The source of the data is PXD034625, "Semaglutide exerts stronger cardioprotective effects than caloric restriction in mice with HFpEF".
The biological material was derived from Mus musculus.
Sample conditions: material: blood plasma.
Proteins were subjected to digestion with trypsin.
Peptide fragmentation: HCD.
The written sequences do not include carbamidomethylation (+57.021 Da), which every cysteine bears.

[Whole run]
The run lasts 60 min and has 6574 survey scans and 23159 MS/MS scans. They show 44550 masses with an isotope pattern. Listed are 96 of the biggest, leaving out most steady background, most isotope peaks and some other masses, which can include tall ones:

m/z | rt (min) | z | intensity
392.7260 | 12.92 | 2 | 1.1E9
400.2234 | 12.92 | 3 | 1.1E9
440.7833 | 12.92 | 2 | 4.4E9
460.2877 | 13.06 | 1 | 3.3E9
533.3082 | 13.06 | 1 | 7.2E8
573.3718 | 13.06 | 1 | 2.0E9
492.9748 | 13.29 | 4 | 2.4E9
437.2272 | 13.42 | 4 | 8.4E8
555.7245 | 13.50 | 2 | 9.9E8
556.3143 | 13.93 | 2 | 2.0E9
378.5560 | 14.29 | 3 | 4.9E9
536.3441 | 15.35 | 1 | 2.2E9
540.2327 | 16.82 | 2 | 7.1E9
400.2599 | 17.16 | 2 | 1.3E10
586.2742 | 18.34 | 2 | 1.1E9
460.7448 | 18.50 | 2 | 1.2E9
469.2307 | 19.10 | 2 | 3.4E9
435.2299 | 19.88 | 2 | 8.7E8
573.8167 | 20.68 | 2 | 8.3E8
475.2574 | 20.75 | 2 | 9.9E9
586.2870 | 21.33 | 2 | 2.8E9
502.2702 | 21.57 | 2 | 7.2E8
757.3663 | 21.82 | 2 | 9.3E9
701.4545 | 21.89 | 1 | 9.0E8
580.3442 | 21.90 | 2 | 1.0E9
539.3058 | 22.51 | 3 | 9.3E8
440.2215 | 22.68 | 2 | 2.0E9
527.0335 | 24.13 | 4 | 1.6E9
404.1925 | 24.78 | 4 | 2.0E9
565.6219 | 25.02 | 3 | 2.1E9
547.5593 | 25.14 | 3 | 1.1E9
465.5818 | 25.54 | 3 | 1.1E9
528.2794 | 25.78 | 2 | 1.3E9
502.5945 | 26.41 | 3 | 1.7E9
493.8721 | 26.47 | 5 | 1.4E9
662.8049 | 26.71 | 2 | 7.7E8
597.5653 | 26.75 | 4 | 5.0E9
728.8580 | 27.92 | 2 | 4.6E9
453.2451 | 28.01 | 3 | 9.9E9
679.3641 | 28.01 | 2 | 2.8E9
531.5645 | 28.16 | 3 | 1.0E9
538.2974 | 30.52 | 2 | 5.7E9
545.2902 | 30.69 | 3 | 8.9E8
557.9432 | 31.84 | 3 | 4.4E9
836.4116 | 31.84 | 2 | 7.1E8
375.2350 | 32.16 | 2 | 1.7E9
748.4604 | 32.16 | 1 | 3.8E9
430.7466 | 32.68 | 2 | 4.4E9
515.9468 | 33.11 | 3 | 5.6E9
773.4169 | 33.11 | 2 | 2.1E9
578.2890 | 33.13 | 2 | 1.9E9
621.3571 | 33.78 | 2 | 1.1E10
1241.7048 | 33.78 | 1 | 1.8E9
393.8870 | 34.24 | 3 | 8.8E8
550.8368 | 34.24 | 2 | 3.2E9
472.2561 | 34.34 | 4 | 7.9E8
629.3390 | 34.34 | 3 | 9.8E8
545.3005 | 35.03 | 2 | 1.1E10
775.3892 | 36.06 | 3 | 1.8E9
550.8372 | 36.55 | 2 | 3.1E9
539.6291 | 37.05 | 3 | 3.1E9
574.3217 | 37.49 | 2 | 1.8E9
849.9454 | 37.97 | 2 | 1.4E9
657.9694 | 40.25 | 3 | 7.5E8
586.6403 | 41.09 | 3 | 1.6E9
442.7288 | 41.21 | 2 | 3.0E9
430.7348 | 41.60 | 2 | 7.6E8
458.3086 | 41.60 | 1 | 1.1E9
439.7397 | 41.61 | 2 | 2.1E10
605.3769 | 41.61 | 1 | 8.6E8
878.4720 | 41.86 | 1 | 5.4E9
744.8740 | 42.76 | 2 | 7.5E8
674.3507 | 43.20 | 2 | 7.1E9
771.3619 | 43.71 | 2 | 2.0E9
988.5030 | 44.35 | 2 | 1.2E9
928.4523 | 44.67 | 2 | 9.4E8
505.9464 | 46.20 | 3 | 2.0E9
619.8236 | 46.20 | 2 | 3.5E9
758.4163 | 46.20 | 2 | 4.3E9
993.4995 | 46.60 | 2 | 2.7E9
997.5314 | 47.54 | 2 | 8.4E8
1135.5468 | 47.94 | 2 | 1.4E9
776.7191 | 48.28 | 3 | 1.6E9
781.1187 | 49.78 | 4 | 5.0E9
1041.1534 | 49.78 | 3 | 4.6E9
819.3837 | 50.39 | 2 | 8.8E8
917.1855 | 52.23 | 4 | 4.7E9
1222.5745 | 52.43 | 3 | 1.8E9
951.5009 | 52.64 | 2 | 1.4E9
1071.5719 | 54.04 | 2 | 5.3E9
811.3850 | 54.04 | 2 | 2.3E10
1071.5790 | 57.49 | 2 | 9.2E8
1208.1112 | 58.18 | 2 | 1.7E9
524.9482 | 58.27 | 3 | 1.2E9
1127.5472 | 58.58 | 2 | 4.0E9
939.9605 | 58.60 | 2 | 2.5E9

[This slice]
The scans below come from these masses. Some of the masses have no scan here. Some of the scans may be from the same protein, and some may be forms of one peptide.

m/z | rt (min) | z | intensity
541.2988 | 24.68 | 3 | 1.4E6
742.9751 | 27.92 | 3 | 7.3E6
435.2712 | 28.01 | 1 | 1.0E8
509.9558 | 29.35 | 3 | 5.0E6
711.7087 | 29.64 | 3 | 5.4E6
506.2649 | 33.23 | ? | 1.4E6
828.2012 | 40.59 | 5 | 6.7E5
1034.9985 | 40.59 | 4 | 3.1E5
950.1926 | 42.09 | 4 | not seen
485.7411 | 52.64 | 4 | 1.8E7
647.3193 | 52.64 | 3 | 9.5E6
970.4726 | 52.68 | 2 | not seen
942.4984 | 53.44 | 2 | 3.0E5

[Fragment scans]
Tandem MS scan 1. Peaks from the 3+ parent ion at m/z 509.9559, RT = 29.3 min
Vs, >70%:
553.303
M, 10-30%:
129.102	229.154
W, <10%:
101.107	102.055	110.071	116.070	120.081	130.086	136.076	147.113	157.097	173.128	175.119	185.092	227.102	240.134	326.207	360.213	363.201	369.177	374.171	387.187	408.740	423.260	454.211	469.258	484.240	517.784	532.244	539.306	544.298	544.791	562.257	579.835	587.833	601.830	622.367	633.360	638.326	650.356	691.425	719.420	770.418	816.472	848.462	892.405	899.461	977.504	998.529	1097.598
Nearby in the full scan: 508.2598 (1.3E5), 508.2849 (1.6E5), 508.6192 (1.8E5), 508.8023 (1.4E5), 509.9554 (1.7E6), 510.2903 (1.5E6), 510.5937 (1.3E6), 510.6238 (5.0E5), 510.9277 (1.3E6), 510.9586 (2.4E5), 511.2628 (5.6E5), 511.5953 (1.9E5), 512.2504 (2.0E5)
Peak labels:
y2	229.15
y3	326.21
y4	423.26
b3	387.19
b4	484.24
b8++	469.26
b9++	517.78
b10++	553.30
b11++	601.83
b12++	650.36
b2-H2O	240.13
b3-H2O	369.18
b3-H2O++	185.09
b10-H2O++	544.30
b10-NH3++	544.79
a1	101.11
internal EP	227.10
internal PAPP	363.20
internal PSLRPA	622.37
imm. E	102.06
Proposed peptide: KEEPPSLRPAPPPI
Reliability: confident
Lower-ranked matches: none
Source protein: Fibrinogen beta chain (Fgb, Q8K0E8)

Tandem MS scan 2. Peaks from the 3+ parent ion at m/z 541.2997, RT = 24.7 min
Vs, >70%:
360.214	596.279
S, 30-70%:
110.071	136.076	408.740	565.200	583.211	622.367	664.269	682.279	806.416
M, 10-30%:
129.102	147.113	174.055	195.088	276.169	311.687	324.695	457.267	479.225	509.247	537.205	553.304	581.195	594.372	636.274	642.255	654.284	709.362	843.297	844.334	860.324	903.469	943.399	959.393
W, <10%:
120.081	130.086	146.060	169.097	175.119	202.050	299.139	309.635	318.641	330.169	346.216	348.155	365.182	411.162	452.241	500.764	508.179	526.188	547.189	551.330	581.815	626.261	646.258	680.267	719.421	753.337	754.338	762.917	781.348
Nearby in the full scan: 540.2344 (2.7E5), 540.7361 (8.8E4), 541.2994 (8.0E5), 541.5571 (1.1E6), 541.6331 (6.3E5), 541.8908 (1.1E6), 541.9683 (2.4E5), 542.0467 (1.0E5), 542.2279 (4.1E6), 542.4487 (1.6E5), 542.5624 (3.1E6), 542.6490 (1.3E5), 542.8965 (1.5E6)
Peak labels:
y1	175.12
y5	509.25
y6	596.28
y7	709.36
y8	806.42
y9	903.47
y9++	452.24
y10++	500.76
y15++	762.92
b5	551.33
b5++	276.17
b6	622.37
b6++	311.69
b7	719.42
b7++	360.21
b8++	408.74
b9++	457.27
a6	594.37
internal PA	169.10
imm. Y	136.08
Proposed peptide: PSLRPAPPPISGGGYR
Reliability: confident
Lower-ranked matches: none
Source protein: Fibrinogen beta chain (Fgb, Q8K0E8)

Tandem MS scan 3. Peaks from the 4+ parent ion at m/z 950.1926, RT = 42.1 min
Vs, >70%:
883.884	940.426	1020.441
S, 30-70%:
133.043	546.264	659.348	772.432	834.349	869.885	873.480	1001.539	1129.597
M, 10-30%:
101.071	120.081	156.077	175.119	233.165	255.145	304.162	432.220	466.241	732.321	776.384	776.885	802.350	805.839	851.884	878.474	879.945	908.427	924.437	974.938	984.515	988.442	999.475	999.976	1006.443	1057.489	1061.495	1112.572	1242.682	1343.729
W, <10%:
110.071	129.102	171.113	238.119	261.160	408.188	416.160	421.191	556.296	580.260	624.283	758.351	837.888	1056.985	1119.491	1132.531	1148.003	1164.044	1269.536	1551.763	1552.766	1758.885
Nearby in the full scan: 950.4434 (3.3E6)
Peak labels:
y1	175.12
y2	304.16
y3	432.22
y4	546.26
y5	659.35
y6	772.43
y7	873.48
y8	1001.54
y9	1129.60
y10	1242.68
y11	1343.73
y15	1758.89
y15++	879.95
b4	466.24
b9	924.44
b10	1061.50
b11	1132.53
b12++	624.28
b14++	732.32
b15++	805.84
b16++	834.35
b17++	883.88
b18++	940.43
b19++	1020.44
b21++	1119.49
b22++	1148.00
y8-NH3	984.52
y9-NH3	1112.57
y9-H2O++	556.30
b24-H2O++	1269.54
internal CPTG	416.16
imm. Q	101.07
imm. H	110.07
imm. C(cam)	133.04
Proposed peptide: RPPDAGGCLHADTDM(ox)GVLCPTGCTLQQTLLNQER
Reliability: confident
Lower-ranked matches: none
Source protein: Fibrinogen beta chain (Fgb, Q8K0E8)

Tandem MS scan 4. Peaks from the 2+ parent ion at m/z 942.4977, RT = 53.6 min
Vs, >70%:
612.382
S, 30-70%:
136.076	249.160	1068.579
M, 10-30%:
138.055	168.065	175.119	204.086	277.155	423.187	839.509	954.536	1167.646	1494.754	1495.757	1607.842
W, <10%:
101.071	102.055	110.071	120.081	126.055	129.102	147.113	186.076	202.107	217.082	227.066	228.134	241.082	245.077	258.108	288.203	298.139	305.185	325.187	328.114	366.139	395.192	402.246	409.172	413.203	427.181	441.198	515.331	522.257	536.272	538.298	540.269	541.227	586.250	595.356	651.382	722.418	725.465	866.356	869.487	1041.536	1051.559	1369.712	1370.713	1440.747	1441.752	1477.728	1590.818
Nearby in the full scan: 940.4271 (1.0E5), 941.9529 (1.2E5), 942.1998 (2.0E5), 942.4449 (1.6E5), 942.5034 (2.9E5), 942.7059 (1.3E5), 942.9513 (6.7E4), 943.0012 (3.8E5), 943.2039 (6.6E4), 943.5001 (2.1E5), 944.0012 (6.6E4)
Peak labels:
y1	175.12
y2	288.20
y3	402.25
y4	515.33
y5	612.38
y6	725.47
y7	839.51
y8	954.54
y9	1068.58
y10	1167.65
y13	1494.75
y14	1607.84
b2	277.16
y5-NH3	595.36
y9-NH3	1051.56
y13-NH3	1477.73
y14-NH3	1590.82
a2	249.16
internal D(-h2o)E	227.07
internal NI	228.13
internal NIP	325.19
internal D(-h2o)ET	328.11
internal D(-h2o)ETV	427.18
internal ID(-h2o)ET	441.20
imm. E	102.06
imm. Y	136.08
y13 M+1	1495.76
Proposed peptide: LYID(-h2o)ETVNDNIPLNLR
Reliability: possible
Lower-ranked matches: LYIDET(-h2o)VNDNIPLNLR, unlikely; LYIDE(-h2o)TVNDNIPLNLR, unlikely
Positional isomers that this scan does not fully resolve.
Source protein: Fibrinogen beta chain (Fgb, Q8K0E8)

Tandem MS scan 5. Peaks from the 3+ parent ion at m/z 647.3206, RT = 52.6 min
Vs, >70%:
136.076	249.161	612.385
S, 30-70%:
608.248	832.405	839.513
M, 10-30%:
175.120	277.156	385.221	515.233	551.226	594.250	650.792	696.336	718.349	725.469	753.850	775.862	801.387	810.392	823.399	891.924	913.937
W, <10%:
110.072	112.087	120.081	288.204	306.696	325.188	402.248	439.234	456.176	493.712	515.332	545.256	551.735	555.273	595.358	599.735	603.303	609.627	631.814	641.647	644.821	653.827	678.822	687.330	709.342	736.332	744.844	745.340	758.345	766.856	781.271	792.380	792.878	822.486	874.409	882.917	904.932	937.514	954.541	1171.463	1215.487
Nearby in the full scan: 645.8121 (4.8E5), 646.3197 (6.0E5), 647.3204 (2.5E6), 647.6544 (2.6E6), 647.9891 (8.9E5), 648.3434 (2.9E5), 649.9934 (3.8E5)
Peak labels:
y1	175.12
y2	288.20
y3	402.25
y4	515.33
y5	612.39
y5++	306.70
y6	725.47
y7	839.51
y10++	603.30
y11++	653.83
y12++	718.35
y13++	775.86
y14++	832.41
y14+++	555.27
y15++	913.94
y15+++	609.63
b2	277.16
b10	1215.49
y3-NH3	385.22
y5-NH3	595.36
y7-NH3	822.49
y9-NH3++	545.26
y11-H2O++	644.82
y12-H2O++	709.34
y13-H2O++	766.86
y14-H2O++	823.40
y15-H2O++	904.93
a2	249.16
p-NH3+++	641.65
internal NIP	325.19
imm. R-NH3	112.09
imm. Y	136.08
Proposed peptide: LYIDETVNDNIPLNLR with a calcium ion in place of two protons (+37.947 Da); the site is not settled
Reliability: probable
Lower-ranked matches: none
Source protein: Fibrinogen beta chain (Fgb, Q8K0E8)

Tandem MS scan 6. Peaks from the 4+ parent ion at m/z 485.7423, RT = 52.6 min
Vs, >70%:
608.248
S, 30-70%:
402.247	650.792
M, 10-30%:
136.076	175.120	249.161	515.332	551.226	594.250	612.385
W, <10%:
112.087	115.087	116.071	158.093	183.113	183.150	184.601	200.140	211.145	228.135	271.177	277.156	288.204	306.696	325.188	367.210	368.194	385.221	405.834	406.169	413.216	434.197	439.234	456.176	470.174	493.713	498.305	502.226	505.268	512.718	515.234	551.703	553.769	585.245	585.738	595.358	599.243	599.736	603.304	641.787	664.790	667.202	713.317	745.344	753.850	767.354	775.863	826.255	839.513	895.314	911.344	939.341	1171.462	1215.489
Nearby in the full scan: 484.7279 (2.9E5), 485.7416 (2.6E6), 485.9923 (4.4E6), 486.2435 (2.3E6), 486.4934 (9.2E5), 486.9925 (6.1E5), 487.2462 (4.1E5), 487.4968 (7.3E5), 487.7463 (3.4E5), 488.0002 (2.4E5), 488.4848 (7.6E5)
Same neutral mass as scan 5, in a different charge state and at about the same time. Shared peaks include that scan's y2, y3, y4, y5, y5++, y7, y10++ and y13++.
Peak labels:
y1	175.12
y2	288.20
y3	402.25
y4	515.33
y5	612.39
y5++	306.70
y7	839.51
y9++	553.77
y10++	603.30
y13++	775.86
b2	277.16
b4	505.27
b10	1215.49
y1-NH3	158.09
y2-NH3	271.18
y3-NH3	385.22
y4-NH3	498.31
y5-NH3	595.36
y13-NH3++	767.35
a2	249.16
internal IP-CO	183.15
internal NI-CO	200.14
internal IP	211.15
internal NI	228.14
internal NIP	325.19
imm. R-NH3	112.09
imm. Y	136.08
Proposed peptide: LYIDETVNDNIPLNLR + a calcium ion in place of two protons (+37.947 Da) (site open)
Reliability: probable
Lower-ranked matches: none
Source protein: Fibrinogen beta chain (Fgb, Q8K0E8)

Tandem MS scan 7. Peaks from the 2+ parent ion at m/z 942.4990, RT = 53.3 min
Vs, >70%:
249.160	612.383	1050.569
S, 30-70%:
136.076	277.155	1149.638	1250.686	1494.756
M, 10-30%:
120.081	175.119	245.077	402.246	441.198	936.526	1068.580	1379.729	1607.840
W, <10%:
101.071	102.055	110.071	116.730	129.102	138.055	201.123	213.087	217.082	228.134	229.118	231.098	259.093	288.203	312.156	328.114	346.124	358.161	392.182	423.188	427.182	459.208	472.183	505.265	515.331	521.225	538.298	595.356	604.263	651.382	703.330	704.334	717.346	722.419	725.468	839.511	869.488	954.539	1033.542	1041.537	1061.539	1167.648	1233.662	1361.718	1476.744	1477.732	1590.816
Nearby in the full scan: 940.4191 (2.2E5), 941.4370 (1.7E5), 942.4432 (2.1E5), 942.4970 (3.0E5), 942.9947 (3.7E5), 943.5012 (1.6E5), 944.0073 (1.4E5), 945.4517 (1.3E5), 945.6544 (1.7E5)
Relative to scan 5, the neutral mass is about 55.96 Da lighter. Shared peaks include that scan's b2, y1, y2, y3, y4, y5, y6 and y7.
Peak labels:
y1	175.12
y2	288.20
y3	402.25
y4	515.33
y5	612.38
y6	725.47
y7	839.51
y8	936.53
y9	1050.57
y10	1149.64
y11	1250.69
y12	1379.73
y13	1494.76
y14	1607.84
b2	277.16
b4	505.27
y5-NH3	595.36
y9-NH3	1033.54
y11-NH3	1233.66
y12-H2O	1361.72
y13-H2O	1476.74
y13-NH3	1477.73
y14-NH3	1590.82
b6-H2O	717.35
a2	249.16
internal TV	201.12
internal ET-H2O	213.09
internal DE-CO	217.08
internal NI	228.13
internal ID	229.12
internal ET	231.10
internal DE	245.08
internal DET-H2O	328.11
internal DET	346.12
internal IDE	358.16
internal YID	392.18
internal IDET	459.21
internal YIDE	521.23
imm. E	102.06
imm. Y	136.08
Proposed peptide: LYIDETVND(-h2o)NIPLNLR
Reliability: probable
Lower-ranked matches: none
Source protein: Fibrinogen beta chain (Fgb, Q8K0E8)

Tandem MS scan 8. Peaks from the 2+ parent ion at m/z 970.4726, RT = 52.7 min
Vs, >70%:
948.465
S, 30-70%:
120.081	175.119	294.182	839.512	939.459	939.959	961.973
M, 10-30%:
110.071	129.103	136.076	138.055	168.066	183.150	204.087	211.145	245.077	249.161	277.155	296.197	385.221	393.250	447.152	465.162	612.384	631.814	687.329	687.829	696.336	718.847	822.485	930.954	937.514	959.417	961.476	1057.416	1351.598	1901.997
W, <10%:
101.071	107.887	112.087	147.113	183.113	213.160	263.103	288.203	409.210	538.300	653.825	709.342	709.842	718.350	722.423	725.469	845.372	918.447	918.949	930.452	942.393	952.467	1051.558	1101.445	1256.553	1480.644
The same neutral mass as scan 5, in a different charge state and at about the same time. Shared peaks include that scan's b2, y1, y2, y5, y6, y7, y11++ and y12++.
Peak labels:
y1	175.12
y2	288.20
y5	612.38
y6	725.47
y7	839.51
y11++	653.83
y12++	718.35
b2	277.16
b8	948.47
b9	1101.45
y3-NH3	385.22
y7-NH3	822.49
y12-H2O++	709.34
y12-NH3++	709.84
b8-H2O	930.45
a2	249.16
p-H2O++	961.48
p-NH3++	961.97
imm. R-NH3	112.09
imm. Y	136.08
y12++ M+1	718.85
Proposed peptide: LYIDETVNDNIPLNLR + a calcium ion in place of two protons (+37.947 Da) (site open)
Reliability: probable
Lower-ranked matches: none
Source protein: Fibrinogen beta chain (Fgb, Q8K0E8)

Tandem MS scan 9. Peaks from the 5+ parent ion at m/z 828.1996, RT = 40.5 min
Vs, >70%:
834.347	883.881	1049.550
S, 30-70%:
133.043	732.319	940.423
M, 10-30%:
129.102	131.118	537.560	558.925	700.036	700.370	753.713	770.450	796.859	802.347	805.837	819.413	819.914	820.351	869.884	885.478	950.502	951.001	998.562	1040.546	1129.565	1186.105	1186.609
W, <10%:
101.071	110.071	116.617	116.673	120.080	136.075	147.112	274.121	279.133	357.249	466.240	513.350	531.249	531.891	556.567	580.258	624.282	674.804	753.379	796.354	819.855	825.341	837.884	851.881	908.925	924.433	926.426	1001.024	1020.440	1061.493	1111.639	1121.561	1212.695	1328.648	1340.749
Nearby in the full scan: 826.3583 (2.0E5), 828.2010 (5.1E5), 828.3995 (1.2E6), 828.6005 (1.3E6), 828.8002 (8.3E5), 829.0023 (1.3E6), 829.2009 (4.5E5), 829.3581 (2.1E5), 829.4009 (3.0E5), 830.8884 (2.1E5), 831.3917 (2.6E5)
Compared with scan 3, the neutral mass is about 339.22 Da heavier. Shared peaks include scan 3's b10, b12++, b14++, b15++, b16++, b17++, b18++ and b19++. Moved by the same mass: scan 3's y4 to 885.48 (y7 here), y5 to 998.56 (y8 here), y6 to 1111.64 (y9 here), y7 to 1212.70 (y10 here), y8 to 1340.75 (y11 here).
Peak labels:
y1	147.11
y3	357.25
y4	513.35
y6	770.45
y7	885.48
y8	998.56
y9	1111.64
y10	1212.70
y11	1340.75
y16++	950.50
y17++	1001.02
y18++	1049.55
y18+++	700.04
y19++	1129.57
y19+++	753.38
y20++	1186.11
b4	466.24
b9	924.43
b10	1061.49
b10++	531.25
b12++	624.28
b13++	674.80
b14++	732.32
b15++	805.84
b15+++	537.56
b16++	834.35
b16+++	556.57
b17++	883.88
b18++	940.42
b19++	1020.44
y1-H2O	129.10
y18-H2O++	1040.55
b16-H2O++	825.34
internal CL	274.12
imm. Q	101.07
imm. H	110.07
imm. C(cam)	133.04
y18+++ M+1	700.37
y19+++ M+1	753.71
y16++ M+1	951.00
y20++ M+1	1186.61
Proposed peptide: RPPDAGGCLHADTDM(ox)GVLCPTGCTLQQTLLN(deam)QERPIK
Reliability: confident
Lower-ranked matches: none
Source protein: Fibrinogen beta chain (Fgb, Q8K0E8)

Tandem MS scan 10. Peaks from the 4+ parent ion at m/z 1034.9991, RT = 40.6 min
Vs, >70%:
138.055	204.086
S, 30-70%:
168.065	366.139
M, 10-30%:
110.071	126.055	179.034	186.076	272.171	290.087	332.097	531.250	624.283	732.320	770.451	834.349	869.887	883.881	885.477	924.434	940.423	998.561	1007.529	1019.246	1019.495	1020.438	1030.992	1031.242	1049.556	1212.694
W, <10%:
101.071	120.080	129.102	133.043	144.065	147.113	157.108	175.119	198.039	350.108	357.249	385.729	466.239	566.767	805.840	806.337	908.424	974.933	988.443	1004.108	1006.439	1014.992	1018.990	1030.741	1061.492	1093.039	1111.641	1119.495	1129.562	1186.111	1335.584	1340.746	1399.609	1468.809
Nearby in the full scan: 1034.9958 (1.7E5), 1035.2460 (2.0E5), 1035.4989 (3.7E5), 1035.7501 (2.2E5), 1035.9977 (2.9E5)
The same neutral mass as scan 9, at another charge and at about the same time. Recurring here: that scan's y7, y8, y9, y10, y11, y18++, y19++ and y20++.
Peak labels:
y1	147.11
y3	357.25
y6	770.45
y6++	385.73
y7	885.48
y8	998.56
y9	1111.64
y10	1212.69
y11	1340.75
y12	1468.81
y18++	1049.56
y19++	1129.56
y20++	1186.11
b4	466.24
b9	924.43
b10	1061.49
b10++	531.25
b11++	566.77
b12++	624.28
b14++	732.32
b15++	805.84
b16++	834.35
b17++	883.88
b18++	940.42
b19++	1020.44
b21++	1119.50
y1-H2O	129.10
p-CH4SO++++	1018.99
p-NH3++++	1030.74
imm. Q	101.07
imm. H	110.07
imm. C(cam)	133.04
b15++ M+1	806.34
p-CH4SO++++ M+1	1019.25
p-CH4SO++++ M+2	1019.50
p-NH3++++ M+1	1030.99
p-NH3++++ M+2	1031.24
Proposed peptide: RPPDAGGCLHADTDM(ox)GVLCPTGCTLQQTLLN(deam)QERPIK
Reliability: confident
Lower-ranked matches: none
Source protein: Fibrinogen beta chain (Fgb, Q8K0E8)

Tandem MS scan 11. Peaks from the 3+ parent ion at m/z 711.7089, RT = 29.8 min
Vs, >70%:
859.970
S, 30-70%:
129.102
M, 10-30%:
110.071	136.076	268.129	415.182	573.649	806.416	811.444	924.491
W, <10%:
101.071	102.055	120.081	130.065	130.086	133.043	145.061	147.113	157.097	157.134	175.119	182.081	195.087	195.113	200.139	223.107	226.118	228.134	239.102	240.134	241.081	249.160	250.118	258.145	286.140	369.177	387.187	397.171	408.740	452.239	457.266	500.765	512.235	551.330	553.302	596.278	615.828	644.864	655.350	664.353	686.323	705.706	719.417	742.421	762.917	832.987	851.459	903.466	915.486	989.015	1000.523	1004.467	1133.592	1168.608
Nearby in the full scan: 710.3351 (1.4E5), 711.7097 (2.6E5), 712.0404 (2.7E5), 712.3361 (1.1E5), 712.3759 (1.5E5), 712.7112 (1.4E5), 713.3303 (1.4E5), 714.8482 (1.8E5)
Against scan 2, this peptide measures about 511.23 Da heavier. Recurring here: that scan's y1, y6, y8, y9, y9++, y10++ and y15++. Moved by the same mass, divided by the ion's charge: scan 2's b6 to 1133.59 (b10 here), b7++ to 615.83 (b11++ here), b8++ to 664.35 (b12++ here).
Peak labels:
y1	175.12
y6	596.28
y8	806.42
y9	903.47
y9++	452.24
y10	1000.52
y10++	500.77
y12	1168.61
y15++	762.92
y16++	811.44
y17++	859.97
y17+++	573.65
y18++	924.49
y19++	989.02
b1	157.10
b2	286.14
b3	415.18
b4	512.24
b10	1133.59
b11++	615.83
b12++	664.35
y17-NH3++	851.46
y18-H2O++	915.49
b2-H2O	268.13
b3-H2O	397.17
b12-H2O++	655.35
a1	129.10
a2	258.15
a3	387.19
p-H2O+++	705.71
internal SG	145.06
internal PP	195.11
internal PPSLR	551.33
imm. E	102.06
imm. Y	136.08
Proposed peptide: (fo)-KEEPPSLRPAPPPISGGGYR
Reliability: likely
Lower-ranked matches: K(fo)EEPPSLRPAPPPISGGGYR, unlikely
Positional isomers that this scan does not fully resolve.
Source protein: Fibrinogen beta chain (Fgb, Q8K0E8)

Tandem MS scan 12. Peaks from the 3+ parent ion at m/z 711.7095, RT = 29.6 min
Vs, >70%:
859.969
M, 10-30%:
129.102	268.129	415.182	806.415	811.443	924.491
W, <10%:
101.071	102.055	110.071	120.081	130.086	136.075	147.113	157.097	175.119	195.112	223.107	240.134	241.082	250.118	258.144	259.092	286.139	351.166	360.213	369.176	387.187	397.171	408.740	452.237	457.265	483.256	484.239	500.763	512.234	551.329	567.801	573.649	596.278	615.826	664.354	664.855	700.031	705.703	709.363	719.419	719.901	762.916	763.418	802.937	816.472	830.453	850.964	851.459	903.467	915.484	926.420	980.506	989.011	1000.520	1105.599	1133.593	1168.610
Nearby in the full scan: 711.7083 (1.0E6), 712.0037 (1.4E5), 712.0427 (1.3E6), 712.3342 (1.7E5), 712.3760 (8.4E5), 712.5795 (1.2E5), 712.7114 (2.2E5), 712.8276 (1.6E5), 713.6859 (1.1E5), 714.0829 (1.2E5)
Against scan 2, this peptide measures about 511.23 Da heavier. Shared peaks include that scan's y1, y6, y7, y8, y9, y9++, y10++ and y15++. Moved by the same mass, divided by the ion's charge: scan 2's b6 to 1133.59 (b10 here), b7++ to 615.83 (b11++ here), b8++ to 664.35 (b12++ here).
Peak labels:
y1	175.12
y6	596.28
y7	709.36
y8	806.42
y9	903.47
y9++	452.24
y10	1000.52
y10++	500.76
y12	1168.61
y15++	762.92
y16++	811.44
y17++	859.97
y17+++	573.65
y18++	924.49
y19++	989.01
b1	157.10
b2	286.14
b3	415.18
b4	512.23
b8++	483.26
b10	1133.59
b11++	615.83
b12++	664.35
y16-NH3++	802.94
y17-H2O++	850.96
y17-NH3++	851.46
y18-H2O++	915.48
y19-NH3++	980.51
b2-H2O	268.13
b3-H2O	397.17
a1	129.10
a2	258.14
a3	387.19
a4	484.24
a10	1105.60
p-H2O+++	705.70
internal PP	195.11
internal EE-H2O	241.08
internal EE	259.09
internal PPSLR	551.33
imm. E	102.06
imm. Y	136.08
b12++ M+1	664.86
y15++ M+1	763.42
Proposed peptide: (fo)-KEEPPSLRPAPPPISGGGYR
Reliability: likely
Lower-ranked matches: K(fo)EEPPSLRPAPPPISGGGYR, unlikely
Positional isomers that this scan does not fully resolve.
Source protein: Fibrinogen beta chain (Fgb, Q8K0E8)

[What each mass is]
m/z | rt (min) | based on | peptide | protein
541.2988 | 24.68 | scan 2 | PSLRPAPPPISGGGYR | Fgb
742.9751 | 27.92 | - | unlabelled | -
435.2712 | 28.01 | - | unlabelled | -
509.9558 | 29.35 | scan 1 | KEEPPSLRPAPPPI | Fgb
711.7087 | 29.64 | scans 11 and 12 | (fo)-KEEPPSLRPAPPPISGGGYR (site uncertain) | Fgb
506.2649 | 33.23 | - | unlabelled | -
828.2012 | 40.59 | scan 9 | RPPDAGGCLHADTDM(ox)GVLCPTGCTLQQTLLN(deam)QERPIK | Fgb
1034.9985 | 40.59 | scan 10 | RPPDAGGCLHADTDM(ox)GVLCPTGCTLQQTLLN(deam)QERPIK | Fgb
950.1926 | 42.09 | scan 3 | RPPDAGGCLHADTDM(ox)GVLCPTGCTLQQTLLNQER | Fgb
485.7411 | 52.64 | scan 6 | LYIDETVNDNIPLNLR, carrying a calcium ion in place of two protons (+37.947 Da) at an undetermined site | Fgb
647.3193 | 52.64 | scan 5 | LYIDETVNDNIPLNLR with a calcium ion in place of two protons (+37.947 Da); the site is not settled | Fgb
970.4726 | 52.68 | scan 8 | LYIDETVNDNIPLNLR and a calcium ion in place of two protons (+37.947 Da), position not fixed by the fragments | Fgb
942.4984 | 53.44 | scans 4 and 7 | LYIDETVND(-h2o)NIPLNLR | Fgb

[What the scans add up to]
- Scans 1, 2, 3, 4, 5, 6, 7, 8, 9, 10, 11 and 12: 6 peptides of Fibrinogen beta chain (Fgb, Q8K0E8). These scans cover residues 43-62, 78-114 and 171-186 of its 481 residues.